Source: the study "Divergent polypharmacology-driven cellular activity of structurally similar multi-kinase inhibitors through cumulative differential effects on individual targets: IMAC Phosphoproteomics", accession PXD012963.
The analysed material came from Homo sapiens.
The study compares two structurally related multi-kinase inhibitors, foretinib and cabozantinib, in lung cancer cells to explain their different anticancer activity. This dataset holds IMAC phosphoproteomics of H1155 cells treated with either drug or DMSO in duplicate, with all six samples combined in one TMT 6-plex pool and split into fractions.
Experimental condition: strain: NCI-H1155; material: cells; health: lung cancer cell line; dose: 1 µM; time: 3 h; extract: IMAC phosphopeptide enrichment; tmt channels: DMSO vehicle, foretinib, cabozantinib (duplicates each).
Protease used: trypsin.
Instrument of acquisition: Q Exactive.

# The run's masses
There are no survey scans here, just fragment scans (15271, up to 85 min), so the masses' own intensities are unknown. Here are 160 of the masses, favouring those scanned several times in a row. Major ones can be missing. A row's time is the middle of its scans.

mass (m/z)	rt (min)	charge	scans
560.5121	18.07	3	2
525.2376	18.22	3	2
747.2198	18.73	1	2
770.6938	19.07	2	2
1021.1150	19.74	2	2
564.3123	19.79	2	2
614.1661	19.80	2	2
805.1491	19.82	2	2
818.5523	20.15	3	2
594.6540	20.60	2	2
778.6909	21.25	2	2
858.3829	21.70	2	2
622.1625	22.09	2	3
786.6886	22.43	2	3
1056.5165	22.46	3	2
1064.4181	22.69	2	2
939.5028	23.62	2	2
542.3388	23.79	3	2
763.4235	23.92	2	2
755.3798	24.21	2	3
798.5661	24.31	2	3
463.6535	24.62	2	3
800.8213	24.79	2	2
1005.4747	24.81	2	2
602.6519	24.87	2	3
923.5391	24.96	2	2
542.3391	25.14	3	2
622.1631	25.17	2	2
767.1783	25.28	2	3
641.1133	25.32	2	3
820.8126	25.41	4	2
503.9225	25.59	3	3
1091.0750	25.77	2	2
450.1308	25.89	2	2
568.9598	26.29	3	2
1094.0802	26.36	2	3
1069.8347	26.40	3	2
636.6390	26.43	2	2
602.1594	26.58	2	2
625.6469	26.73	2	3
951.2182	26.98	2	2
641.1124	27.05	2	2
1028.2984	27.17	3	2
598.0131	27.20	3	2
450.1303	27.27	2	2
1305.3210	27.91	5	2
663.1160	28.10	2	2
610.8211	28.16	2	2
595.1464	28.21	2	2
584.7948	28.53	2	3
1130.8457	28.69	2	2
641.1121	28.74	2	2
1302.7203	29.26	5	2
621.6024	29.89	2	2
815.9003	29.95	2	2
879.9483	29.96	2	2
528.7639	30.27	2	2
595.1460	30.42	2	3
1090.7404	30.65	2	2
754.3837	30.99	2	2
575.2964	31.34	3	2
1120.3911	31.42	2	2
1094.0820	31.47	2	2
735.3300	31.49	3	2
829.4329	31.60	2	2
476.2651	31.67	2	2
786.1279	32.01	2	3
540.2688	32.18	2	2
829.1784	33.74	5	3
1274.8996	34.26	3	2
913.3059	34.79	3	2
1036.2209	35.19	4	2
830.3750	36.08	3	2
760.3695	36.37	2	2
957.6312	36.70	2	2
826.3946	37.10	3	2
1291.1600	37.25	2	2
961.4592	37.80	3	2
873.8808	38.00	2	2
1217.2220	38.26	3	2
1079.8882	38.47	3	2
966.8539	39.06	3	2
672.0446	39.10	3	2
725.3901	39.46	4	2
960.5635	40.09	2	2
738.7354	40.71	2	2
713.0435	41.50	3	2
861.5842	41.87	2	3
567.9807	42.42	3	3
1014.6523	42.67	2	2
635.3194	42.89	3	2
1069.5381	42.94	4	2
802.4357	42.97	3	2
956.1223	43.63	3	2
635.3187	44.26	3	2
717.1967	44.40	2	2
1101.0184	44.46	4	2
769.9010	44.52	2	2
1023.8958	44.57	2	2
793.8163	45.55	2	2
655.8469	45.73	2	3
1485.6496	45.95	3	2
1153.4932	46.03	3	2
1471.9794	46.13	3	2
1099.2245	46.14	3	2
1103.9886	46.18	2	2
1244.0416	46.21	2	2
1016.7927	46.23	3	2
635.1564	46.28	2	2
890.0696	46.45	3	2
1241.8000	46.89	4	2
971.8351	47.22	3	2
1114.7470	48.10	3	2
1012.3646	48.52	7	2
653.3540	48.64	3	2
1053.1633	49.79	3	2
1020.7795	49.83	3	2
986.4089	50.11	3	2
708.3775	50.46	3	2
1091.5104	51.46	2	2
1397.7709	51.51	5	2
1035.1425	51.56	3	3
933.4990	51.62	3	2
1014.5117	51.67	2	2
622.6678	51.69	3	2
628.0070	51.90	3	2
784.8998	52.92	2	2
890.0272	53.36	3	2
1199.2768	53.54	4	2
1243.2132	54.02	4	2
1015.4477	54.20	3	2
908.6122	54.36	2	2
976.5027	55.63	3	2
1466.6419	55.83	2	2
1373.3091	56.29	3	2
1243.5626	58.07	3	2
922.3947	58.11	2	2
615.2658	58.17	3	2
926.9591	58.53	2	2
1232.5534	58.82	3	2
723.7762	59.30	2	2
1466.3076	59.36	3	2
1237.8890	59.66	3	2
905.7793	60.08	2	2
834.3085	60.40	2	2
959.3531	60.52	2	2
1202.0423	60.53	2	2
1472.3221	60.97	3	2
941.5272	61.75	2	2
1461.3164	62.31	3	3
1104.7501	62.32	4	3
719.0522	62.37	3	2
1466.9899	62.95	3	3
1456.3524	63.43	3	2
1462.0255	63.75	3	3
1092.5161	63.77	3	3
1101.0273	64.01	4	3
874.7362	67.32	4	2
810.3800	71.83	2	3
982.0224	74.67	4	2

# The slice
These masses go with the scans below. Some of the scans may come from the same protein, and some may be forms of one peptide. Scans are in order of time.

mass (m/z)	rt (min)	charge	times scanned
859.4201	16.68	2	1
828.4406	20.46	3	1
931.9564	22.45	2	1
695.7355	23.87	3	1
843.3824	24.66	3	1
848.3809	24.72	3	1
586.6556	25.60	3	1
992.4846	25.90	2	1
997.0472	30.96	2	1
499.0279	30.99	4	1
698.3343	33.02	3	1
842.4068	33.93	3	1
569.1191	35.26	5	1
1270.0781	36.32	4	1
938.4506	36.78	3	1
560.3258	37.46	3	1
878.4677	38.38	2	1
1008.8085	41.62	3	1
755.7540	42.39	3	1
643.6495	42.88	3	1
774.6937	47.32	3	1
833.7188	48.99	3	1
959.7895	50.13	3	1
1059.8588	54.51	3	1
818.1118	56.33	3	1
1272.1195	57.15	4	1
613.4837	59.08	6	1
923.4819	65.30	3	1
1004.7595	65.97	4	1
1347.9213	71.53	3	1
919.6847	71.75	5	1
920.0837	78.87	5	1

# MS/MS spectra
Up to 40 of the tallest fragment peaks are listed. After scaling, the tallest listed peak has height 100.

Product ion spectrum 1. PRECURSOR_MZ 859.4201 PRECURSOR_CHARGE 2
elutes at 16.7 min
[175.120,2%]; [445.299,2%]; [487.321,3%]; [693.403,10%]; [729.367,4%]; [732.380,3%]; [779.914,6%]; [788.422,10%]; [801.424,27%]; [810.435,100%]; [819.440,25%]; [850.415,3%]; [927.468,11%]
Annotated peaks: 175.120 y1, 729.367 y6, 927.468 y8, 487.321 b2, 693.403 b4-H3PO4, 810.435 parent-H3PO4++, 850.415 parent-H2O++
Ranking:
- (+229.16)-TRHS(+79.97)PTPQQSNR [90%]
Protein: Serine/arginine repetitive matrix protein 1 (SRRM1, Q8IYB3)

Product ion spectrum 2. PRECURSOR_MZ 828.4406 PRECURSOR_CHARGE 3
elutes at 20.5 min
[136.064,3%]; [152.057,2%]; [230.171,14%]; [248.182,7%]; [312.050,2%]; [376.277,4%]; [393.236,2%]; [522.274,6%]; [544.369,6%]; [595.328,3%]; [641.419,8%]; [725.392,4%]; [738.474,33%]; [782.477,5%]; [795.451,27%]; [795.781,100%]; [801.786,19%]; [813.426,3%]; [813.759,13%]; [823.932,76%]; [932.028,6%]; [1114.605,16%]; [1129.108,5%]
Annotated peaks: 376.277 y1, 544.369 y3, 641.419 y4, 738.474 y5, 595.328 y8++, 393.236 b1, 522.274 b2, 725.392 b8++, 782.477 y10-H3PO4++, 932.028 y13-H3PO4++, 823.932 b10-H3PO4++, 795.451 parent-H3PO4+++, 230.171 intact tag, 795.781 parent-H3PO4+++ isotope
Ranking:
- (+229.16)-YEPSDK(+229.16)DRQS(+79.97)PPPAK(+229.16) as its M+1 isotope [99%]
Protein: Zinc finger CCCH domain-containing protein 18 (ZC3H18, Q86VM9)

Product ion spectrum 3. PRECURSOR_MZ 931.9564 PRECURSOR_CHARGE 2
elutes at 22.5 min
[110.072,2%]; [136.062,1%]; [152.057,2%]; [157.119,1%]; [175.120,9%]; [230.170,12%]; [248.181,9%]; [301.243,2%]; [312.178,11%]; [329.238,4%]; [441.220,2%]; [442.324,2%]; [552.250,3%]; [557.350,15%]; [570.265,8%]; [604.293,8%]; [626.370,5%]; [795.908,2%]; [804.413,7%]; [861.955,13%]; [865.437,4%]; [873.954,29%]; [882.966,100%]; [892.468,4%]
Annotated peaks: 175.120 y1, 312.178 y2, 441.220 y3, 570.265 y4, 329.238 b1, 442.324 b2, 557.350 b3, 552.250 y4-H2O, 604.293 y10-H3PO4++, 626.370 b4-H3PO4, 301.243 a1, 110.072 H immonium, 230.170 intact tag
Ranking:
- (+229.16)-VLDS(+79.97)PSRLDEEHR as its M+1 isotope [90%]
- (+229.16)-VLDSPS(+79.97)RLDEEHR as its M+1 isotope [10%]
Positional isomers that this scan does not fully resolve.
Protein: Isoform 2 of Dystrobrevin beta (DTNB, O60941-2) (or a close relative)

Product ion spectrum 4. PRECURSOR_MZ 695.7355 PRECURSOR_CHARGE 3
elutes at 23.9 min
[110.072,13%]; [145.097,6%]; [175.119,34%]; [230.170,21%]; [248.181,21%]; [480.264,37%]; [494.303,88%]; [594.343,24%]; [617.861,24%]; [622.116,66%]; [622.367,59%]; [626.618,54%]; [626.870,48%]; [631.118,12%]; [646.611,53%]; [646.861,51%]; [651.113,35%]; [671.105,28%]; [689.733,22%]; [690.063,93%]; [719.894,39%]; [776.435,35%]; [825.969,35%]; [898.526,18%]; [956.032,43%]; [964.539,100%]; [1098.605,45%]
Annotated peaks: 175.119 y1, 898.526 y7, 1098.605 y9, 494.303 b4++, 594.343 b6++, 719.894 b8++, 776.435 b9++, 825.969 b10++, 689.733 parent-H2O+++, 690.063 parent-NH3+++, 110.072 H immonium, 230.170 intact tag
Ranking:
- (+229.16)-K(+229.16)REDAEHNLVLFR [99%]
Protein: Peripherin (PRPH, P41219)

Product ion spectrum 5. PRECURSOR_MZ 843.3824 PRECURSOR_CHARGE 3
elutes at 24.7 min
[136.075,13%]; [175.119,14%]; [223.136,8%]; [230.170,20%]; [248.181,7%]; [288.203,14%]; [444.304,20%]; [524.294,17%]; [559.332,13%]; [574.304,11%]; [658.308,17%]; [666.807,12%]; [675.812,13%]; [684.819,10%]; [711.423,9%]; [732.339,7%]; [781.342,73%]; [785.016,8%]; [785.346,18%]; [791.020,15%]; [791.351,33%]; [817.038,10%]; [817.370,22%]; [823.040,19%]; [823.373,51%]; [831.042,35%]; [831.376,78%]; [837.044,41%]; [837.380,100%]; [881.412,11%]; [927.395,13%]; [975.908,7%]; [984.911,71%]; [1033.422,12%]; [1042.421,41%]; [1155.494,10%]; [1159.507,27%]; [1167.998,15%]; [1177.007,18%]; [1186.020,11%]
Annotated peaks: 175.119 y1, 288.203 y2, 444.304 y3, 559.332 y4, 684.819 y10++, 574.304 b3, 881.412 b6, 1159.507 b8, 658.308 b9++, 781.342 b11++, 927.395 b13++, 984.911 b14++, 1042.421 b15++, 1177.007 b17++, 675.812 y10-H2O++, 975.908 b14-H2O++, 1033.422 b15-H2O++, 837.044 parent-H2O+++, 837.380 parent-NH3+++, 136.075 Y immonium, 230.170 intact tag
Ranking:
- (+229.16)-SQESGYYDRMDYEDDRLR as its M+1 isotope [99%]
Protein: Matrin-3 (MATR3, P43243)

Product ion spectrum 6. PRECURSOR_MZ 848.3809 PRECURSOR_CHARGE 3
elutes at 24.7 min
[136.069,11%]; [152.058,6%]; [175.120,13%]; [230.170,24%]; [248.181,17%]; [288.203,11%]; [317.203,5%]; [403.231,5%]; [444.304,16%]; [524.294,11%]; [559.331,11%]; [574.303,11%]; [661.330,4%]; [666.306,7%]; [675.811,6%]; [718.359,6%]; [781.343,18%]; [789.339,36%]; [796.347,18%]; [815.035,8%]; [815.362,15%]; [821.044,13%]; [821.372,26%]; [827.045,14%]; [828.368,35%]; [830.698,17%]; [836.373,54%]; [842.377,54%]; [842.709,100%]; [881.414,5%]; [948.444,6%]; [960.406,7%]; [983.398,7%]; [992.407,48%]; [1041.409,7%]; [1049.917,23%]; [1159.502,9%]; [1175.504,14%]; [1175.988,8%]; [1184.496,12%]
Annotated peaks: 175.120 y1, 288.203 y2, 444.304 y3, 559.331 y4, 317.203 b1, 574.303 b3, 661.330 b4, 718.359 b5, 881.414 b6, 1159.502 b8, 789.339 b11++, 948.444 y7-H2O, 1041.409 b15-H2O++, 1175.988 b17-H2O++, 827.045 parent-CH4SO+++, 842.377 parent-H2O+++, 842.709 parent-NH3+++, 230.170 intact tag
Ranking:
- (+229.16)-SQESGYYDRM(+15.99)DYEDDRLR [99%]
Protein: Matrin-3 (MATR3, P43243)

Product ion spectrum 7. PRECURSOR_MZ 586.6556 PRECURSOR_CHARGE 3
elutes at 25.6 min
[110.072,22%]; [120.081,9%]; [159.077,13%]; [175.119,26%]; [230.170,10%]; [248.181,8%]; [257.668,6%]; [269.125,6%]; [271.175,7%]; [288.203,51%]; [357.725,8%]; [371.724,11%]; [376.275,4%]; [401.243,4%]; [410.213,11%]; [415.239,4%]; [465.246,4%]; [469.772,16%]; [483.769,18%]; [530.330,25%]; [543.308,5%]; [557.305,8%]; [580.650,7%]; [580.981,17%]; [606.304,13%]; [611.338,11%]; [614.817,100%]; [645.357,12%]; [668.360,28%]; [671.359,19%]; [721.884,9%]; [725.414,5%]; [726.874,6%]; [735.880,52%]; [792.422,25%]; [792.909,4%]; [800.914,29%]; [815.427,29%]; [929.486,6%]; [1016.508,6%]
Annotated peaks: 175.119 y1, 288.203 y2, 530.330 y4, 645.357 y5, 792.422 y6, 929.486 y7, 465.246 y7++, 1016.508 y8, 257.668 b2++, 371.724 b4++, 415.239 b5++, 483.769 b6++, 557.305 b7++, 614.817 b8++, 671.359 b9++, 735.880 b10++, 271.175 y2-NH3, 725.414 b4-NH3, 606.304 b8-NH3++, 726.874 b10-H2O++, 580.650 parent-H2O+++, 580.981 parent-NH3+++, 110.072 H immonium, 120.081 F immonium, 230.170 intact tag
Ranking:
- (+229.16)-QRVESHFDLELR [99%]
Protein: Pre-mRNA-processing-splicing factor 8 (PRPF8, Q6P2Q9)

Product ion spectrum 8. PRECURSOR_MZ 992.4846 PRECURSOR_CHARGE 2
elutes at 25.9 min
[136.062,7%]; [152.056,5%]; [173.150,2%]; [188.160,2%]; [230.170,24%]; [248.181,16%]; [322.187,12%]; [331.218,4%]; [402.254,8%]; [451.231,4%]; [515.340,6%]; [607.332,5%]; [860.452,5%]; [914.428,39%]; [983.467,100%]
Annotated peaks: 322.187 y2, 451.231 y3, 607.332 y4, 331.218 b1, 402.254 b2, 515.340 b3, 860.452 b6, 983.467 parent-NH3++, 230.170 intact tag
Ranking:
- (+229.16)-TALSEEEEEEREFR as its M+1 isotope [99%]
Protein: Midasin (MDN1, Q9NU22)

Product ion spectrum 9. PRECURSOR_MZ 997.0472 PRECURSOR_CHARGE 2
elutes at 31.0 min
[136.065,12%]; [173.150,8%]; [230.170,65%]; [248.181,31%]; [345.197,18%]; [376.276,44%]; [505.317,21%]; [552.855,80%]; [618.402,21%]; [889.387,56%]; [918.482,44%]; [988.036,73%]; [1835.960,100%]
Annotated peaks: 376.276 y1, 505.317 y2, 618.402 y3, 552.855 y5++, 345.197 b1, 889.387 b5, 988.036 parent-H2O++, 230.170 intact tag
Ranking:
- (+229.16)-DENWDK(+229.16)EIEK(+229.16) [99%]
Protein: Synapse-associated protein 1 (SYAP1, Q96A49)

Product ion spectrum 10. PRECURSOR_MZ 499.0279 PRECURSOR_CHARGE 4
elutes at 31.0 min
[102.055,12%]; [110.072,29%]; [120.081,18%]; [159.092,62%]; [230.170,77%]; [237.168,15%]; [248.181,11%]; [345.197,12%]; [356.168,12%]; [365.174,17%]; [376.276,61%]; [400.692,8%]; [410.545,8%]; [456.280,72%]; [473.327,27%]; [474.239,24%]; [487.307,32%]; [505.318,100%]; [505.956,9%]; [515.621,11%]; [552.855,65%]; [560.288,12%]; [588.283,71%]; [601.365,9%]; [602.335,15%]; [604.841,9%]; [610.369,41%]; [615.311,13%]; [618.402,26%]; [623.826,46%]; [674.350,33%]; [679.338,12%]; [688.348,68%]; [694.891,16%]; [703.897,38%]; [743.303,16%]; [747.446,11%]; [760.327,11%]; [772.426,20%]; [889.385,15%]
Same neutral mass as scan 9, in a different charge state and at about the same time. Shared peaks include scan 9's b1, b5, y1, y2, y3 and y5++.
Annotated peaks: 376.276 y1, 505.318 y2, 618.402 y3, 747.446 y4, 552.855 y5++, 610.369 y6++, 345.197 b1, 474.239 b2, 588.283 b3, 889.385 b5, 623.826 b6++, 688.348 b7++, 487.307 y2-H2O, 694.891 y7-NH3++, 615.311 b6-NH3++, 679.338 b7-H2O++, 560.288 a3, 602.335 int. DK(+229.16)E, 102.055 E immonium, 159.092 W immonium, 230.170 intact tag
Ranking:
- (+229.16)-DENWDK(+229.16)EIEK(+229.16) [99%]
Protein: Synapse-associated protein 1 (SYAP1, Q96A49)

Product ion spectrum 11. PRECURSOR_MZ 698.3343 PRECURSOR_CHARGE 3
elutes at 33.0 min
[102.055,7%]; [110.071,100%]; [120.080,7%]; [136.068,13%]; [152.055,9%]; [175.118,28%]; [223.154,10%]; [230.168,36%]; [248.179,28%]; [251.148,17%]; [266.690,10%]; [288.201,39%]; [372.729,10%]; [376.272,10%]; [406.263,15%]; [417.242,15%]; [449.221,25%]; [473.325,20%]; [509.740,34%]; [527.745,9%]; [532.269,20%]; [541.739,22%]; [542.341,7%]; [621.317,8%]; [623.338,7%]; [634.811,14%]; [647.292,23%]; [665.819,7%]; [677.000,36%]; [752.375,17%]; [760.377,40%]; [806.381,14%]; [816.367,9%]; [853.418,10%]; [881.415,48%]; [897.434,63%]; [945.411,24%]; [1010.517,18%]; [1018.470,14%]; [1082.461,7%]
Annotated peaks: 175.118 y1, 288.201 y2, 417.242 y3, 532.269 y4, 647.292 y5, 760.377 y6, 897.434 y7, 449.221 y7++, 1010.517 y8, 816.367 b4, 945.411 b5, 1082.461 b6, 541.739 b6++, 623.338 b3-CH4SO, 752.375 b4-CH4SO, 881.415 b5-CH4SO, 1018.470 b6-CH4SO, 223.154 int. HL-CO, 251.148 int. HL, 102.055 E immonium, 110.071 H immonium, 120.080 F immonium, 230.168 intact tag
Ranking:
- (+229.16)-M(+15.99)FYEEHLHLDDEIR as its M+1 isotope [99%]
Protein: Acireductone dioxygenase (ADI1, Q9BV57)

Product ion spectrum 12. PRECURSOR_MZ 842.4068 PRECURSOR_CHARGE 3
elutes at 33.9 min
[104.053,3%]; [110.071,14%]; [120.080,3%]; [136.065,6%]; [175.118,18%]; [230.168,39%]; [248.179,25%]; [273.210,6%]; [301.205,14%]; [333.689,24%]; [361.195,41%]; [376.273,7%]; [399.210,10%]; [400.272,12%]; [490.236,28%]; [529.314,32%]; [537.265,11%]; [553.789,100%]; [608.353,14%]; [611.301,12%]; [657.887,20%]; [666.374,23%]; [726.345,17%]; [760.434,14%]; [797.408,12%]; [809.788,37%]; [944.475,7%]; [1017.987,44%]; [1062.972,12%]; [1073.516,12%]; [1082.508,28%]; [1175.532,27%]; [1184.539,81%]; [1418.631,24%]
Annotated peaks: 175.118 y1, 361.195 y2, 490.236 y3, 553.789 y7++, 611.301 y8++, 726.345 y10++, 1062.972 y15++, 301.205 b1, 400.272 b2, 529.314 b3, 666.374 b4, 333.689 b4++, 797.408 b5, 399.210 b5++, 944.475 b6, 1073.516 b7, 537.265 b7++, 1418.631 b10, 1017.987 b14++, 1082.508 b15++, 273.210 a1, 104.053 M immonium, 110.071 H immonium, 120.080 F immonium, 230.168 intact tag
Ranking:
- (+229.16)-AVEHMFETEDGSK(+229.16)DEWR as its M+1 isotope [99%]
Protein: Spindlin-1 (SPIN1, Q9Y657)

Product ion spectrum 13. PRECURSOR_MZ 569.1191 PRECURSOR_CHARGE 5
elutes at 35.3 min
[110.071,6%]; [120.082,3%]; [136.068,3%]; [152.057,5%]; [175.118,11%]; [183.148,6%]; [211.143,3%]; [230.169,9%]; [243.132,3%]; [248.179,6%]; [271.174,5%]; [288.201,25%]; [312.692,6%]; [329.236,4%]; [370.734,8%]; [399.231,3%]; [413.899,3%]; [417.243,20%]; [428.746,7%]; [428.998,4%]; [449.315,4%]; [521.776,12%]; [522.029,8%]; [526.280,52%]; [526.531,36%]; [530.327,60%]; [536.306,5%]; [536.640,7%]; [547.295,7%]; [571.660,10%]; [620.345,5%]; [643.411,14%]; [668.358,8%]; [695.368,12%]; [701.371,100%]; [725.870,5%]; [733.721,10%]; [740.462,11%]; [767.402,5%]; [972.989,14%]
Annotated peaks: 175.118 y1, 288.201 y2, 417.243 y3, 530.327 y4, 643.411 y5, 740.462 y6, 370.734 y6++, 329.236 b1, 767.402 b4, 620.345 b6++, 413.899 b6+++, 701.371 b12+++, 733.721 b13+++, 271.174 y2-NH3, 399.231 y3-H2O, 183.148 int. PL-CO, 211.143 int. PL, 243.132 int. LE, 110.071 H immonium, 230.169 intact tag
Ranking:
- (+229.16)-VWHDK(+229.16)DK(+229.16)DTSSDPLLELR [99%]
Protein: WD repeat-containing protein 74 (WDR74, Q6RFH5)

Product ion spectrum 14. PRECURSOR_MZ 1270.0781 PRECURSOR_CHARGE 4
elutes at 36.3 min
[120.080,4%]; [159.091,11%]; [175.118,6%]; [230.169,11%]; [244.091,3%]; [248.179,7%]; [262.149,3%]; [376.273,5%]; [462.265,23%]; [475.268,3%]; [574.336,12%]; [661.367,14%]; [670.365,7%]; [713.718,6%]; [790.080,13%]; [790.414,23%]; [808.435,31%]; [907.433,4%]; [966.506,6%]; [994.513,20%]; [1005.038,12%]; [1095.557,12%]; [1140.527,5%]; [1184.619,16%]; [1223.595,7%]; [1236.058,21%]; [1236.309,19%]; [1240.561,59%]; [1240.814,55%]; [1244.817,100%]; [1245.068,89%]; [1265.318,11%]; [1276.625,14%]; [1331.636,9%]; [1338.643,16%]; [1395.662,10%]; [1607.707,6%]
Annotated peaks: 175.118 y1, 262.149 y2, 462.265 y4, 907.433 y8, 670.365 y14+++, 1184.619 y17++, 790.080 y17+++, 475.268 b3, 574.336 b4, 661.367 b5, 808.435 b6, 994.513 b7, 1095.557 b8, 1338.643 b10, 1276.625 y19-H3PO4++, 1265.318 parent-NH3++++, 244.091 int. QD, 120.080 F immonium, 159.091 W immonium, 230.169 intact tag, 790.414 y17+++ isotope
Ranking:
- (+229.16)-STGVSFWTQDSDENEQEQQS(+79.97)DTEEGSNK(+229.16)K(+229.16)ETQTDSISR as its M+2 isotope [35%]
- (+229.16)-STGVSFWTQDS(+79.97)DEN(+0.98)EQEQQSDTEEGSNK(+229.16)K(+229.16)ETQTDSISR as its M+1 isotope [20%]
- (+229.16)-STGVSFWTQDS(+79.97)DENEQEQQSDTEEGSNK(+229.16)K(+229.16)ETQTDSISR as its M+2 isotope [20%]
- something unlisted [25%]
Protein: Protein phosphatase 1 regulatory subunit 12A (PPP1R12A, O14974), if the peptide is right

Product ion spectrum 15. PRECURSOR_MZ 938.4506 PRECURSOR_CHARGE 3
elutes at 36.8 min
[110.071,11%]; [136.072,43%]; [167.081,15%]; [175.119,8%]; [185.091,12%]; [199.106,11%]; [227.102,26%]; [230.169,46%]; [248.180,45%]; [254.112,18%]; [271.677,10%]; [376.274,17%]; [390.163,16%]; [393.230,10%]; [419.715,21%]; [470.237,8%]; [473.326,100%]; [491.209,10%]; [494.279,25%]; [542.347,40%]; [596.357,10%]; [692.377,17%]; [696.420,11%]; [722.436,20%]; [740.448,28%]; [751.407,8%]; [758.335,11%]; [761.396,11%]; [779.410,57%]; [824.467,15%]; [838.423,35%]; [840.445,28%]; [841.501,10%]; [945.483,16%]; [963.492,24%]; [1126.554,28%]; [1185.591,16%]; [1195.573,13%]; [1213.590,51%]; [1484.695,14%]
Annotated peaks: 376.274 y1, 473.326 y2, 838.423 y5, 419.715 y5++, 470.237 y6++, 393.230 b1, 494.279 b2, 692.377 b4, 779.410 b5, 963.492 b7, 1126.554 b8, 1213.590 b9, 1484.695 b12, 542.347 y3-H3PO4, 271.677 y3-H3PO4++, 740.448 y5-H3PO4, 841.501 y6-H3PO4, 761.396 b5-H2O, 945.483 b7-H2O, 1195.573 b9-H2O, 1185.591 a9, 167.081 int. SP-H2O, 185.091 int. SP, 199.106 int. TP, 227.102 int. PE, 390.163 int. PEY, 491.209 int. PEYT, 230.169 intact tag
Ranking:
- (+229.16)-YTPTSPSYSPSSPEYTPTS(+79.97)PK(+229.16) as its M+1 isotope [99%]
Protein: DNA-directed RNA polymerase II subunit RPB1 (POLR2A, P24928)

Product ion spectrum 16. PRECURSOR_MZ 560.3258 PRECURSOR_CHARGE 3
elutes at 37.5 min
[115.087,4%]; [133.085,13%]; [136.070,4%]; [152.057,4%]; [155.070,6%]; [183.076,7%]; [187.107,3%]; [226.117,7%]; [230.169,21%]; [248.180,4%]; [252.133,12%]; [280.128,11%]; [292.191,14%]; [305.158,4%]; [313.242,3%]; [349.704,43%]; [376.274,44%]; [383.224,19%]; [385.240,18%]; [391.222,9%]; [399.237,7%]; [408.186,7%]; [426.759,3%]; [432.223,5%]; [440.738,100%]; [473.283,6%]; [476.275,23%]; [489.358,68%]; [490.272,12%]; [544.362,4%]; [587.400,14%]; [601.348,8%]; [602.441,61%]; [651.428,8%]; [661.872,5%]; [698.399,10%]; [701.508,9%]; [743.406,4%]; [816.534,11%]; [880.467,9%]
Annotated peaks: 376.274 y1, 489.358 y2, 602.441 y3, 701.508 y4, 816.534 y5, 587.400 y6++, 651.428 y7++, 183.076 b2-H3PO4, 280.128 b3-H3PO4, 408.186 b4-H3PO4, 383.224 b5-H3PO4++, 880.467 b6-H3PO4, 440.738 b6-H3PO4++, 490.272 b7-H3PO4++, 226.117 int. PQ, 601.348 int. QK(+229.16)D, 698.399 int. PQK(+229.16)D, 230.169 intact tag
Ranking:
- (+42.01)-GT(+79.97)PQK(+229.16)DVIIK(+229.16) [99%]
Protein: Geranylgeranyl transferase type-2 subunit beta (RABGGTB, P53611)

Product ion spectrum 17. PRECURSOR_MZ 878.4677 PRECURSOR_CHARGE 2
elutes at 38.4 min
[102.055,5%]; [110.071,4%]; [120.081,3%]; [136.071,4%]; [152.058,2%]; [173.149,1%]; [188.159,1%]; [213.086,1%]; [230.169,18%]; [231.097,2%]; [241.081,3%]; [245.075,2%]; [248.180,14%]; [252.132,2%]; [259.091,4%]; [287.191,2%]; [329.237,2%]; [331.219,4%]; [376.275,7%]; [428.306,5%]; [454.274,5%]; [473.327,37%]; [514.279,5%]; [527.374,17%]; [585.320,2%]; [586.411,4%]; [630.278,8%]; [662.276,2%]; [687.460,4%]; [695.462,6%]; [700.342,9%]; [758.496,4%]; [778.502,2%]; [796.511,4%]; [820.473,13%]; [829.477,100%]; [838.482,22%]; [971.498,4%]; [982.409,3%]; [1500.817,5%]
Annotated peaks: 376.275 y1, 473.327 y2, 586.411 y3, 687.460 y4, 758.496 y5, 287.191 b1, 514.279 b4-H3PO4, 585.320 b5-H3PO4, 700.342 b6-H3PO4, 971.498 b9-H3PO4, 829.477 parent-H3PO4++, 230.169 intact tag
Ranking:
- (+229.16)-GTGS(+79.97)ADSIATLPK(+229.16) [80%]
- (+229.16)-GT(+79.97)GSADSIATLPK(+229.16) [15%]
Positional isomers that this scan does not fully resolve.
Protein: DNA excision repair protein ERCC-6-like (ERCC6L, Q2NKX8)

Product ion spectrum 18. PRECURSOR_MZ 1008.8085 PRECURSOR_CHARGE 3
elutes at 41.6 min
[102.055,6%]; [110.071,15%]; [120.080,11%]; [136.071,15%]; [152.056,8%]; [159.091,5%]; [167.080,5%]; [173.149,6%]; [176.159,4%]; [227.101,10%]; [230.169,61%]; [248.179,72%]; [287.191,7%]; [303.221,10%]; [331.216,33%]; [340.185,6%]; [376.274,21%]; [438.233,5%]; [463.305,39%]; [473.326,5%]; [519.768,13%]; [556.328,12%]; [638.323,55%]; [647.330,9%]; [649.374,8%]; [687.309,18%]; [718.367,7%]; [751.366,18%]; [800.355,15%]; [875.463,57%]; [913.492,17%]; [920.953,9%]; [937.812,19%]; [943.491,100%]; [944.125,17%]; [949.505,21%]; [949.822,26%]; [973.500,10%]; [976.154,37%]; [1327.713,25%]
Annotated peaks: 376.274 y1, 463.305 y2, 649.374 y4, 875.463 y6, 438.233 y6++, 1327.713 y10, 331.216 b1, 556.328 b3, 519.768 b7-H3PO4++, 687.309 b10-H3PO4++, 800.355 b12-H3PO4++, 303.221 a1, 976.154 parent-H3PO4+++, 340.185 int. PEL, 102.055 E immonium, 230.169 intact tag
Ranking:
- (+229.16)-TPQPC(+57.02)S(+79.97)RPAS(+79.97)PEPELLPEADSK(+229.16) [90%]
Protein: Kinesin-like protein KIF1A (KIF1A, Q12756)

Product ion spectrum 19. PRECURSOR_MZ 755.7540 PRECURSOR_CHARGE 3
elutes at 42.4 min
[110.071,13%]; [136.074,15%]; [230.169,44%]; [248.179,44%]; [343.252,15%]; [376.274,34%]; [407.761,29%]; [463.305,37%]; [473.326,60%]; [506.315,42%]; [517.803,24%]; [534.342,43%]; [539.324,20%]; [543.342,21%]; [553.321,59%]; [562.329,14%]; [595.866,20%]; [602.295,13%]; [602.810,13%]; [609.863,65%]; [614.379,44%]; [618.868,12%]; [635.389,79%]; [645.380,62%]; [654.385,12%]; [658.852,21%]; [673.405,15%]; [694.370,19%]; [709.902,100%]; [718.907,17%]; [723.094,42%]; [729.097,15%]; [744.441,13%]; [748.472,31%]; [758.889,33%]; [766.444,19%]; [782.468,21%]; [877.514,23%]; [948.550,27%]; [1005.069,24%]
Annotated peaks: 376.274 y1, 463.305 y2, 534.342 y3, 635.389 y4, 748.472 y5, 877.514 y6, 948.550 y7, 658.852 b8++, 694.370 b9++, 758.889 b10++, 407.761 b4-H3PO4++, 517.803 b6-H3PO4++, 553.321 b7-H3PO4++, 609.863 b8-H3PO4++, 645.380 b9-H3PO4++, 709.902 b10-H3PO4++, 766.444 b11-H3PO4++, 136.074 Y immonium, 230.169 intact tag
Ranking:
- (+229.16)-K(+229.16)TGS(+79.97)YGALAEITASK(+229.16) as its M+1 isotope [85%]
- (+229.16)-K(+229.16)T(+79.97)GSYGALAEITASK(+229.16) as its M+1 isotope [10%]
Positional isomers that this scan does not fully resolve.
Protein: Protein phosphatase 1 regulatory subunit 12A (PPP1R12A, O14974)

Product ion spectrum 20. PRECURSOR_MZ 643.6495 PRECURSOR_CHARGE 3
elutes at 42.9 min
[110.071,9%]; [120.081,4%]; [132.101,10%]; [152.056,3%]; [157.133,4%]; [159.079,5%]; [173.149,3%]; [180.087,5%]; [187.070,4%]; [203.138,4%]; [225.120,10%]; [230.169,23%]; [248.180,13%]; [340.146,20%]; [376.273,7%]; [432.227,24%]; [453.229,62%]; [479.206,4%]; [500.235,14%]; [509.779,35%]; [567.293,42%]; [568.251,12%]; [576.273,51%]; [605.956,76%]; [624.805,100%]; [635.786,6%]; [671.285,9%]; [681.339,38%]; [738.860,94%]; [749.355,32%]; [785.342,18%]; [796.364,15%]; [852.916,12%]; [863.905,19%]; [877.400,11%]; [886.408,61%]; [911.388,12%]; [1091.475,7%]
Annotated peaks: 132.101 y1, 203.138 y2, 340.146 y3, 453.229 y4, 568.251 y5, 681.339 y6, 796.364 y7, 911.388 y8, 749.355 y11++, 432.227 b2, 509.779 b5++, 567.293 b6++, 624.805 b7++, 738.860 b9++, 863.905 b11++, 479.206 int. IDID(+21.98), 230.169 intact tag
Ranking:
- (+229.16)-SDNK(+229.16)DDDIDIDAI, carrying a sodium ion in place of a proton (+21.982 Da) at an undetermined site [90%]
Protein: Eukaryotic translation initiation factor 5 (EIF5, P55010)

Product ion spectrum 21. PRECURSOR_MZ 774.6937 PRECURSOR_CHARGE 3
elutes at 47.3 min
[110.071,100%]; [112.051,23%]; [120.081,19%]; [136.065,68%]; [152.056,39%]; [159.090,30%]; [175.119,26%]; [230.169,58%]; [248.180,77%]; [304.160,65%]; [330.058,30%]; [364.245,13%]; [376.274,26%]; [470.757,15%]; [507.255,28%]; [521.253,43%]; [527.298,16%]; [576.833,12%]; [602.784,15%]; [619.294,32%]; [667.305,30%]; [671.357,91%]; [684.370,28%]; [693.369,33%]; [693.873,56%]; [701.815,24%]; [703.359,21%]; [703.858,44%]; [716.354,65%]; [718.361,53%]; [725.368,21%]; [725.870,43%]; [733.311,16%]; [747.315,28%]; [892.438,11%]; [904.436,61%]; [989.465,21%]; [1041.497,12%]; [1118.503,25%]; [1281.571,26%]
Annotated peaks: 175.119 y1, 304.160 y2, 716.354 y6, 989.465 y8, 1118.503 y9, 1281.571 y10, 619.294 b3, 718.361 b4, 904.436 b5, 1041.497 b6, 521.253 b6++, 602.784 b7++, 667.305 b8++, 747.315 b9++, 110.071 H immonium, 159.090 W immonium, 230.169 intact tag
Ranking:
- (+229.16)-MEEVWHYEC(+57.02)IPSIDER [99%]
Protein: BEN domain-containing protein 3 (BEND3, Q5T5X7)

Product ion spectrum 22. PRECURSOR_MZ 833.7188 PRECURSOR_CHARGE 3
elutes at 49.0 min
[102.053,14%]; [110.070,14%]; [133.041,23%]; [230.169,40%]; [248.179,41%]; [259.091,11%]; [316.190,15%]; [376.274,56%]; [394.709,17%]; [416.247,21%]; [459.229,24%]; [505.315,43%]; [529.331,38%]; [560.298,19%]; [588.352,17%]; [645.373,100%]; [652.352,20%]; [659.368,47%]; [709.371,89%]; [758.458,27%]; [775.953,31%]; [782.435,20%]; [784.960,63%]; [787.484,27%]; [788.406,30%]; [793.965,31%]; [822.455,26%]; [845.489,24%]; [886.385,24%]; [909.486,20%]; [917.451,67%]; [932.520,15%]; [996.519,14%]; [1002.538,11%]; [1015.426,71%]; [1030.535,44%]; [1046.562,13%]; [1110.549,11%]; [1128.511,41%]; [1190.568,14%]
Annotated peaks: 376.274 y1, 505.315 y2, 652.352 y3, 709.371 y4, 822.455 y5, 909.486 y6, 996.519 y7, 886.385 b6, 1015.426 b7, 1128.511 b8, 588.352 y3-CH4SO, 645.373 y4-CH4SO, 758.458 y5-CH4SO, 845.489 y6-CH4SO, 932.520 y7-CH4SO, 1046.562 y8-CH4SO, 416.247 b2-H2O, 560.298 b4-H3PO4, 659.368 b5-H3PO4, 788.406 b6-H3PO4, 917.451 b7-H3PO4, 1030.535 b8-H3PO4, 1190.568 b9-H3PO4, 259.091 int. EE, 102.053 E immonium, 133.041 C(cam) immonium, 230.169 intact tag
Ranking:
- (+229.16)-GFGS(+79.97)VEELC(+57.02)TNSSLGM(+15.99)EK(+229.16) [99%]
Protein: DNA excision repair protein ERCC-6-like (ERCC6L, Q2NKX8)

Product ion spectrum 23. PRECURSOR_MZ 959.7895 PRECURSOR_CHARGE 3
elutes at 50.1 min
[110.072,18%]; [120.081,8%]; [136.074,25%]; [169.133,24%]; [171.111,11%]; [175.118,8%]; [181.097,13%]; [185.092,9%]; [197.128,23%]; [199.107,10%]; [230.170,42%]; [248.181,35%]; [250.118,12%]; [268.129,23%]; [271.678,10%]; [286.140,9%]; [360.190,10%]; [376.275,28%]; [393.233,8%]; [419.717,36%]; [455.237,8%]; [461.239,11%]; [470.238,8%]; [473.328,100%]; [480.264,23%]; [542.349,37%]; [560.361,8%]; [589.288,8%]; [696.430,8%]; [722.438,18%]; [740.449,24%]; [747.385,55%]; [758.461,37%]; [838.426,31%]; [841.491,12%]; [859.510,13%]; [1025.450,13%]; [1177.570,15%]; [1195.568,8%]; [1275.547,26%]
Annotated peaks: 376.275 y1, 473.328 y2, 838.426 y5, 419.717 y5++, 470.238 y6++, 393.233 b1, 480.264 b2, 542.349 y3-H3PO4, 271.678 y3-H3PO4++, 740.449 y5-H3PO4, 841.491 y6-H3PO4, 461.239 y6-H2O++, 747.385 b5-H3PO4, 1025.450 b7-H2O, 1275.547 b9-H2O, 169.133 int. PV-CO, 171.111 int. PT-CO, 181.097 int. PT-H2O, 185.092 int. SP, 197.128 int. PV, 199.107 int. PT, 268.129 int. SPT-H2O, 286.140 int. SPT, 360.190 int. PVY, 136.074 Y immonium, 230.170 intact tag
Ranking:
- (+229.16)-YSPTS(+79.97)PTYSPTSPVYTPTS(+79.97)PK(+229.16) as its M+1 isotope [45%]
- (+229.16)-YSPTS(+79.97)PTYSPTS(+79.97)PVYTPTSPK(+229.16) as its M+1 isotope [10%]
- (+229.16)-YSPTS(+79.97)PTYS(+79.97)PTSPVYTPTSPK(+229.16) as its M+1 isotope [10%]
- (+229.16)-YSPT(+79.97)SPTYSPTSPVYTPTS(+79.97)PK(+229.16) as its M+1 isotope [5%]
- something unlisted [30%]
Positional isomers that this scan does not fully resolve.
Protein: DNA-directed RNA polymerase II subunit RPB1 (POLR2A, P24928), if the peptide is right

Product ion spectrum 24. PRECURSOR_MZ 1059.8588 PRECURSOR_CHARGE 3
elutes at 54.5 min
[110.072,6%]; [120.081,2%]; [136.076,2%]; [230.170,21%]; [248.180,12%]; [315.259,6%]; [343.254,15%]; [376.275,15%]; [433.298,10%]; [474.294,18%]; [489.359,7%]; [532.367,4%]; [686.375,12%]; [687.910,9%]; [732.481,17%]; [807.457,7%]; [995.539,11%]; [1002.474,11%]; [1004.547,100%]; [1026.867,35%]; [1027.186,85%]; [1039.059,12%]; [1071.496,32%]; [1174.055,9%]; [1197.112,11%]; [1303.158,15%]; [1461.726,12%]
Annotated peaks: 376.275 y1, 433.298 y2, 532.367 y3, 732.481 y5, 807.457 y13++, 1004.547 y17++, 343.254 b1, 474.294 b2, 686.375 b4, 1002.474 b7, 995.539 y17-H2O++, 1039.059 y18-H3PO4++, 1197.112 y21-H3PO4++, 1303.158 y23-H3PO4++, 1071.496 b8-H3PO4, 1174.055 b20-H3PO4++, 315.259 a1, 1026.867 parent-H3PO4+++, 230.170 intact tag
Ranking:
- (+229.16)-IMPDSNDS(+79.97)PPAEREPGEVVDSLVGK(+229.16) as its M+1 isotope [90%]
Protein: Spindlin-1 (SPIN1, Q9Y657)

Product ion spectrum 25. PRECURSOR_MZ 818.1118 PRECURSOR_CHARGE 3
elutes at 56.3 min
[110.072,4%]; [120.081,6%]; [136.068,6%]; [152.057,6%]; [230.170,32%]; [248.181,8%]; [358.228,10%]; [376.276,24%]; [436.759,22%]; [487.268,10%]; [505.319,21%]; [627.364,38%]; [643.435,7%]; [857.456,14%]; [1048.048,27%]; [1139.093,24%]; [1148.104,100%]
Annotated peaks: 376.276 y1, 505.319 y2, 627.364 y8++, 1048.048 y15++, 358.228 b1, 487.268 b2, 857.456 b5, 120.081 F immonium, 230.170 intact tag
Ranking:
- (+229.16)-QELQELNDRFANFIEK(+229.16) [90%]
Protein: Peripherin (PRPH, P41219)

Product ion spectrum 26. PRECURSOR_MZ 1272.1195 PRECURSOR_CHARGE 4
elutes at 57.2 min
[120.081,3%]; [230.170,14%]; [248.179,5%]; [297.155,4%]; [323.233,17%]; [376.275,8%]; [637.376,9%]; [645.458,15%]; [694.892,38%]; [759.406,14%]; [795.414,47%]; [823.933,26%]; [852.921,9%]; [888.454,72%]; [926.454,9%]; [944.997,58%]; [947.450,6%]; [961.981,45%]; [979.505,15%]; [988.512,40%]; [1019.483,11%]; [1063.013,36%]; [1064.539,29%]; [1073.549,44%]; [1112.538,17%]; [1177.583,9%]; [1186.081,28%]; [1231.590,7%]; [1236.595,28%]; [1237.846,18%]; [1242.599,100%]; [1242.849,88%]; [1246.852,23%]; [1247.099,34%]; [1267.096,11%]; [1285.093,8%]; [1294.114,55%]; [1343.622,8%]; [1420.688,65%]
Annotated peaks: 376.275 y1, 645.458 y3, 323.233 y3++, 795.414 y11++, 852.921 y12++, 926.454 y13++, 961.981 y14++, 1019.483 y15++, 1063.013 y16++, 1112.538 y17++, 1186.081 y18++, 1294.114 y20++, 1420.688 y23++, 947.450 y23+++, 637.376 b7++, 694.892 b8++, 759.406 b9++, 823.933 b10++, 888.454 b11++, 944.997 b12++, 988.512 b13++, 1285.093 y20-H2O++, 979.505 b13-H2O++, 1073.549 b15-H3PO4++, 1267.096 parent-H2O++++, 120.081 F immonium, 230.170 intact tag
Ranking:
- (+229.16)-SQLK(+229.16)TQEDEEEISTS(+79.97)PGVSEFVSDAFDAC(+57.02)NLNQEDLRK(+229.16) as its M+2 isotope [80%]
- (+229.16)-SQLK(+229.16)TQEDEEEIS(+79.97)TSPGVSEFVSDAFDAC(+57.02)NLNQEDLRK(+229.16) as its M+2 isotope [15%]
Positional isomers that this scan does not fully resolve.
Protein: Synapse-associated protein 1 (SYAP1, Q96A49)

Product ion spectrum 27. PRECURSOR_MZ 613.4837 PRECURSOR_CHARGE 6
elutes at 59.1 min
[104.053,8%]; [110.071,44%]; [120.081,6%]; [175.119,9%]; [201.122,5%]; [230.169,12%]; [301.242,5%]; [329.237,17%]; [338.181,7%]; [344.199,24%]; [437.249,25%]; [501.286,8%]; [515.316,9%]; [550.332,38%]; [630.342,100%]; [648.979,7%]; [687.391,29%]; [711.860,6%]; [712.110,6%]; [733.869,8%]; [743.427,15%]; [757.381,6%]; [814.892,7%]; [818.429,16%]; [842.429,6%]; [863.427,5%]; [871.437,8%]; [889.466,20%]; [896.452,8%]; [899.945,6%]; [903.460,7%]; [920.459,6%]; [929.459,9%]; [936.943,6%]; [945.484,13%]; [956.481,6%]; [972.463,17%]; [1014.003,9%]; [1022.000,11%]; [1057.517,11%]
Annotated peaks: 175.119 y1, 338.181 y2, 437.249 y3, 550.332 y4, 687.391 y5, 344.199 y5++, 818.429 y6, 889.466 y7, 329.237 b1, 515.316 b2, 630.342 b3, 743.427 b4, 945.484 b6, 301.242 a1, 201.122 int. LS, 104.053 M immonium, 110.071 H immonium, 120.081 F immonium, 230.169 intact tag
Ranking:
- (+229.16)-VWDLSDIDK(+229.16)DGHLDRDEFAVAMHLVYR as its M+2 isotope [90%]
Protein: Epidermal growth factor receptor substrate 15-like 1 (EPS15L1, Q9UBC2)

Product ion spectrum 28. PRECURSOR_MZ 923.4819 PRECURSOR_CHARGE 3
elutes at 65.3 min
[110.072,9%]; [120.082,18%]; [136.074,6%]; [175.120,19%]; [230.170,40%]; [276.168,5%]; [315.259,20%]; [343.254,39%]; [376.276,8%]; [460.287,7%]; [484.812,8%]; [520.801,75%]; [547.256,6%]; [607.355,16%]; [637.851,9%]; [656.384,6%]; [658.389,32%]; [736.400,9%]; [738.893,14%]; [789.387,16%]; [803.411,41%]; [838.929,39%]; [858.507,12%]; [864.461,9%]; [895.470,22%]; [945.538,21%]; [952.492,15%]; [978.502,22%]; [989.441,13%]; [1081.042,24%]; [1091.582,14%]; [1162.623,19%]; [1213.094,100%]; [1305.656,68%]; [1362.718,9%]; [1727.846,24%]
Annotated peaks: 175.120 y1, 276.168 y2, 460.287 y4, 607.355 y5, 736.400 y6, 864.461 y7, 978.502 y8, 1091.582 y9, 1162.623 y10, 1362.718 y12, 1727.846 y15, 1213.094 y21++, 343.254 b1, 656.384 b4, 520.801 b7++, 637.851 b9++, 738.893 b11++, 803.411 b12++, 838.929 b13++, 895.470 b14++, 952.492 b15++, 1081.042 b17++, 315.259 a1, 120.082 F immonium, 230.170 intact tag
Ranking:
- (+229.16)-LPSERLDFSMAEALNQEFLATR as its M+1 isotope [99%]
Protein: Peripherin (PRPH, P41219)

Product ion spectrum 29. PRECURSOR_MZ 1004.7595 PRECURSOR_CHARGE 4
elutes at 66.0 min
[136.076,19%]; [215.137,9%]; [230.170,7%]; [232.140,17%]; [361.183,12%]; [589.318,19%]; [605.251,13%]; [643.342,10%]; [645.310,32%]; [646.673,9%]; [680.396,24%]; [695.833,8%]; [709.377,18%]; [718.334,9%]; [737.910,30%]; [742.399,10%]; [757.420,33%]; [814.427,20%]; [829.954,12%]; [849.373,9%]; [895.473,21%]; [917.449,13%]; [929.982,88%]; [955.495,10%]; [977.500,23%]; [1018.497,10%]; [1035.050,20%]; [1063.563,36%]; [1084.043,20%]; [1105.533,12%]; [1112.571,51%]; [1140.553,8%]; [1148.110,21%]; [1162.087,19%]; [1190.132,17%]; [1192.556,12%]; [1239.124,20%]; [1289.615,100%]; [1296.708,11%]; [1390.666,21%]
Annotated peaks: 232.140 y2, 361.183 y3, 757.420 y7, 917.449 y8, 1018.497 y9, 1105.533 y10, 1192.556 y11, 1289.615 y12, 645.310 y12++, 1390.666 y13, 695.833 y13++, 680.396 b10++, 737.910 b11++, 829.954 b13++, 643.342 y6-NH3, 215.137 int. TL, 230.170 intact tag
Ranking:
- (+229.16)-LSEMSVTLLRDPSM(+15.99)S(+79.97)PLGVATLTPSSTC(+57.02)PSLVEGR as its M+2 isotope [70%]
- (+229.16)-LSEMSVTLLRDPSM(+15.99)SPLGVAT(+79.97)LTPSSTC(+57.02)PSLVEGR as its M+2 isotope [10%]
- something unlisted [20%]
Positional isomers that this scan does not fully resolve.
Protein: Kinesin-like protein KIF1A (KIF1A, Q12756), if the peptide is right

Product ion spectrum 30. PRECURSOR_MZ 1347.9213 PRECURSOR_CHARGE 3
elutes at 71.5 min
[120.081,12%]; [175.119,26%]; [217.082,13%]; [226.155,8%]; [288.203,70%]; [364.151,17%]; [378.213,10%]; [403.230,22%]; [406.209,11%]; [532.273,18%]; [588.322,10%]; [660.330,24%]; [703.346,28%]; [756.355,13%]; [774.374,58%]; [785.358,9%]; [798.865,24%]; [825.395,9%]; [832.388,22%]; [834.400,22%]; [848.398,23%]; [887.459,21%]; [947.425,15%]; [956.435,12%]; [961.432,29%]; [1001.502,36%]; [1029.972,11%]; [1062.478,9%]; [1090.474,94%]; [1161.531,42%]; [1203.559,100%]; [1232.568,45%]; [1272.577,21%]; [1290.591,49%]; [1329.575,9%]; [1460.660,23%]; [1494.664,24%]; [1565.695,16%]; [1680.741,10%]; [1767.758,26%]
Annotated peaks: 175.119 y1, 288.203 y2, 403.230 y3, 532.273 y4, 660.330 y5, 774.374 y6, 887.459 y7, 1001.502 y8, 1161.531 y9, 1232.568 y10, 1494.664 y12, 1565.695 y13, 1680.741 y14, 1767.758 y15, 588.322 b3, 703.346 b4, 832.388 b5, 961.432 b6, 1090.474 b7, 1203.559 b8, 1290.591 b9, 1329.575 y11-H2O, 1272.577 b9-H2O, 1460.660 b11-H3PO4, 1062.478 a7, 217.082 int. SE, 364.151 int. SEF, 120.081 F immonium
Ranking:
- (+229.16)-TQEDEEEISTS(+79.97)PGVSEFVSDAFDAC(+57.02)NLNQEDLR as its M+1 isotope [85%]
- (+229.16)-TQEDEEEISTSPGVS(+79.97)EFVSDAFDAC(+57.02)NLNQEDLR as its M+1 isotope [10%]
Positional isomers that this scan does not fully resolve.
Protein: Synapse-associated protein 1 (SYAP1, Q96A49)

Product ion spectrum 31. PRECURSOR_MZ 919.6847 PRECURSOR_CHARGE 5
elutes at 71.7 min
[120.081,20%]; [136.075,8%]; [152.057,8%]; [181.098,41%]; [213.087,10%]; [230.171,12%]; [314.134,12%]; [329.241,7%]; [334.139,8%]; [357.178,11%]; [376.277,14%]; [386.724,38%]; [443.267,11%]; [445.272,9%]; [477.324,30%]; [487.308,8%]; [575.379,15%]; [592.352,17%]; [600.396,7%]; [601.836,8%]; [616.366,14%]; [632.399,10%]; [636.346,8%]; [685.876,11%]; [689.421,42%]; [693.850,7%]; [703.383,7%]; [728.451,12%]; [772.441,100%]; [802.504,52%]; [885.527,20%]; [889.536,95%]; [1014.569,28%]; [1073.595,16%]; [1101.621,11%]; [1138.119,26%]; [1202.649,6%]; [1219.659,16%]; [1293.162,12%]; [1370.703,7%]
Annotated peaks: 376.277 y1, 477.324 y2, 592.352 y3, 329.241 b1, 575.379 b3, 632.399 b4, 689.421 b5, 802.504 b6, 889.536 b7, 1101.621 b9, 1073.595 b16++, 1138.119 b17++, 1219.659 b18++, 772.441 y5-CH4SO, 885.527 y6-CH4SO, 1014.569 y7-CH4SO, 213.087 int. PD, 314.134 int. PDT, 334.139 int. FGE, 357.178 int. IEN, 487.308 int. K(+229.16)E, 600.396 int. IK(+229.16)E, 728.451 int. EQIK(+229.16), 120.081 F immonium, 136.075 Y immonium, 230.171 intact tag
Ranking:
- (+229.16)-VFVGGLSPDTSEEQIK(+229.16)EYFGAFGEIENIELPM(+15.99)DTK(+229.16) as its M+1 isotope [80%]
- (+229.16)-VFVGGLSPDTSEEQIK(+229.16)EYFGAFGEIEN(+0.98)IELPM(+15.99)DTK(+229.16) [10%]
A deamidated peptide is hard to tell from a heavier isotope of the unmodified one.
Protein: Heterogeneous nuclear ribonucleoprotein D-like (HNRNPDL, O14979)

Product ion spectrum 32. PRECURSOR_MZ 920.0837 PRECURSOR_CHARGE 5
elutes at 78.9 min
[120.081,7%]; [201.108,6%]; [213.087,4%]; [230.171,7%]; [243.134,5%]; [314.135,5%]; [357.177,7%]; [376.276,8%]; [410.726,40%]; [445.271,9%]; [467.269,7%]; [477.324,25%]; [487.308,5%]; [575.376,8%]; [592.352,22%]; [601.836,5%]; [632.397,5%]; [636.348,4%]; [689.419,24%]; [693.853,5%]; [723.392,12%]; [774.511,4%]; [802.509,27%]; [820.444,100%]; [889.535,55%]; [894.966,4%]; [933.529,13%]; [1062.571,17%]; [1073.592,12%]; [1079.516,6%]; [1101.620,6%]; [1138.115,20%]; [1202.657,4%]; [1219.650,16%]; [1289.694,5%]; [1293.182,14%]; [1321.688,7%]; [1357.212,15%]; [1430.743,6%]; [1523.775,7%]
Annotated peaks: 376.276 y1, 477.324 y2, 592.352 y3, 575.376 b3, 632.397 b4, 689.419 b5, 802.509 b6, 889.535 b7, 1101.620 b9, 1202.657 b10, 1289.694 b11, 1073.592 b16++, 1138.115 b17++, 1219.650 b18++, 1293.182 b19++, 1321.688 b20++, 1357.212 b21++, 1430.743 b22++, 1523.775 b24++, 774.511 a6, 213.087 int. PD, 243.134 int. EI, 314.135 int. PDT, 357.177 int. IEN, 487.308 int. K(+229.16)E, 120.081 F immonium, 230.171 intact tag
Ranking:
- (+229.16)-VFVGGLSPDTSEEQIK(+229.16)EYFGAFGEIENIELPM(+15.99)DTK(+229.16) as its M+3 isotope [70%]
- (+229.16)-VFVGGLSPDTSEEQIK(+229.16)EYFGAFGEIEN(+0.98)IELPM(+15.99)DTK(+229.16) as its M+2 isotope [25%]
A deamidated peptide is hard to tell from a heavier isotope of the unmodified one.
Protein: Heterogeneous nuclear ribonucleoprotein D-like (HNRNPDL, O14979)

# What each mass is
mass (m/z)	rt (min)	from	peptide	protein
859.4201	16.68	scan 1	(+229.16)-TRHS(+79.97)PTPQQSNR	SRRM1
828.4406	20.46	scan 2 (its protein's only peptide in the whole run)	(+229.16)-YEPSDK(+229.16)DRQS(+79.97)PPPAK(+229.16) as its M+1 isotope	ZC3H18 (rests on one peptide)
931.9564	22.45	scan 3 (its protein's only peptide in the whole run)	(+229.16)-VLDS(+79.97)PSRLDEEHR as its M+1 isotope (site uncertain)	DTNB (or a close relative) (rests on one peptide)
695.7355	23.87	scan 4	(+229.16)-K(+229.16)REDAEHNLVLFR	PRPH
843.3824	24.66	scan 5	(+229.16)-SQESGYYDRMDYEDDRLR as its M+1 isotope	MATR3
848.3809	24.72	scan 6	(+229.16)-SQESGYYDRM(+15.99)DYEDDRLR	MATR3
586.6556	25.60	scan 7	(+229.16)-QRVESHFDLELR	PRPF8
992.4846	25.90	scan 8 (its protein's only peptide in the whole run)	(+229.16)-TALSEEEEEEREFR as its M+1 isotope	MDN1 (rests on one peptide)
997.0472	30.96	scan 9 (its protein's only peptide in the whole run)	(+229.16)-DENWDK(+229.16)EIEK(+229.16)	SYAP1 (rests on one peptide)
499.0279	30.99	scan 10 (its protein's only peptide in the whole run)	(+229.16)-DENWDK(+229.16)EIEK(+229.16)	SYAP1 (rests on one peptide)
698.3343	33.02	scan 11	(+229.16)-M(+15.99)FYEEHLHLDDEIR as its M+1 isotope	ADI1
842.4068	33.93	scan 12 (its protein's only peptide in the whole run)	(+229.16)-AVEHMFETEDGSK(+229.16)DEWR as its M+1 isotope	SPIN1 (rests on one peptide)
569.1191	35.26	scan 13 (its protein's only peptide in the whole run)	(+229.16)-VWHDK(+229.16)DK(+229.16)DTSSDPLLELR	WDR74 (rests on one peptide)
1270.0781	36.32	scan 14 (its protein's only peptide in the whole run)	(+229.16)-STGVSFWTQDSDENEQEQQS(+79.97)DTEEGSNK(+229.16)K(+229.16)ETQTDSISR as its M+2 isotope (only a guess)	PPP1R12A, if the peptide is right (rests on one peptide)
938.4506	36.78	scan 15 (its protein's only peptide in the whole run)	(+229.16)-YTPTSPSYSPSSPEYTPTS(+79.97)PK(+229.16) as its M+1 isotope	POLR2A (rests on one peptide)
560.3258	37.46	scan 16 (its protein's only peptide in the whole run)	(+42.01)-GT(+79.97)PQK(+229.16)DVIIK(+229.16)	RABGGTB (rests on one peptide)
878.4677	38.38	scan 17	(+229.16)-GTGS(+79.97)ADSIATLPK(+229.16) (site uncertain)	ERCC6L
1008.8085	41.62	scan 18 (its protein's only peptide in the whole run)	(+229.16)-TPQPC(+57.02)S(+79.97)RPAS(+79.97)PEPELLPEADSK(+229.16)	KIF1A (rests on one peptide)
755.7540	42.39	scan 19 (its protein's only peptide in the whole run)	(+229.16)-K(+229.16)TGS(+79.97)YGALAEITASK(+229.16) as its M+1 isotope (site uncertain)	PPP1R12A (rests on one peptide)
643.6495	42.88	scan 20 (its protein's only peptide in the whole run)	(+229.16)-SDNK(+229.16)DDDIDIDAI with a sodium ion in place of a proton (+21.982 Da); the site is not settled	EIF5 (rests on one peptide)
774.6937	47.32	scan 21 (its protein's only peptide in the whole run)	(+229.16)-MEEVWHYEC(+57.02)IPSIDER	BEND3 (rests on one peptide)
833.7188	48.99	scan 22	(+229.16)-GFGS(+79.97)VEELC(+57.02)TNSSLGM(+15.99)EK(+229.16)	ERCC6L
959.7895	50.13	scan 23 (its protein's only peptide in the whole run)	(+229.16)-YSPTS(+79.97)PTYSPTSPVYTPTS(+79.97)PK(+229.16) as its M+1 isotope (only a guess)	POLR2A, if the peptide is right (rests on one peptide)
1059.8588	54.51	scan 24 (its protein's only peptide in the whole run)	(+229.16)-IMPDSNDS(+79.97)PPAEREPGEVVDSLVGK(+229.16) as its M+1 isotope	SPIN1 (rests on one peptide)
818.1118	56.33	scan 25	(+229.16)-QELQELNDRFANFIEK(+229.16)	PRPH
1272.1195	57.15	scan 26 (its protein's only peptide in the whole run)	(+229.16)-SQLK(+229.16)TQEDEEEISTS(+79.97)PGVSEFVSDAFDAC(+57.02)NLNQEDLRK(+229.16) as its M+2 isotope (site uncertain)	SYAP1 (rests on one peptide)
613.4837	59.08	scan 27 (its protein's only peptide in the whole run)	(+229.16)-VWDLSDIDK(+229.16)DGHLDRDEFAVAMHLVYR as its M+2 isotope	EPS15L1 (rests on one peptide)
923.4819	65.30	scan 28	(+229.16)-LPSERLDFSMAEALNQEFLATR as its M+1 isotope	PRPH
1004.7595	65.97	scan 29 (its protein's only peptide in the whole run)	(+229.16)-LSEMSVTLLRDPSM(+15.99)S(+79.97)PLGVATLTPSSTC(+57.02)PSLVEGR as its M+2 isotope (uncertain)	KIF1A, if the peptide is right (rests on one peptide)
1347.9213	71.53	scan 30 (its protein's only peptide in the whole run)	(+229.16)-TQEDEEEISTS(+79.97)PGVSEFVSDAFDAC(+57.02)NLNQEDLR as its M+1 isotope (site uncertain)	SYAP1 (rests on one peptide)
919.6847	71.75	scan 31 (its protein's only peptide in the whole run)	(+229.16)-VFVGGLSPDTSEEQIK(+229.16)EYFGAFGEIENIELPM(+15.99)DTK(+229.16) as its M+1 isotope (uncertain)	HNRNPDL (rests on one peptide)
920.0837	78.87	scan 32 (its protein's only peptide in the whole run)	(+229.16)-VFVGGLSPDTSEEQIK(+229.16)EYFGAFGEIENIELPM(+15.99)DTK(+229.16) as its M+3 isotope (uncertain)	HNRNPDL (rests on one peptide)

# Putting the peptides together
- Scans 4, 25 and 28: 3 peptides of Peripherin (PRPH, P41219). These scans cover residues 73-94, 99-114 and 189-201 of its 470 residues.
- Scans 9, 10, 26 and 30: 3 peptides of Synapse-associated protein 1 (SYAP1, Q96A49). These scans cover residues 255-292 and 337-346 of its 352 residues.
- Scans 12 and 24: 2 peptides of Spindlin-1 (SPIN1, Q9Y657). These scans cover residues 136-152 and 192-216 of its 262 residues.
- Scans 17 and 22: 2 peptides of DNA excision repair protein ERCC-6-like (ERCC6L, Q2NKX8). These scans cover residues 804-834 of its 1250 residues.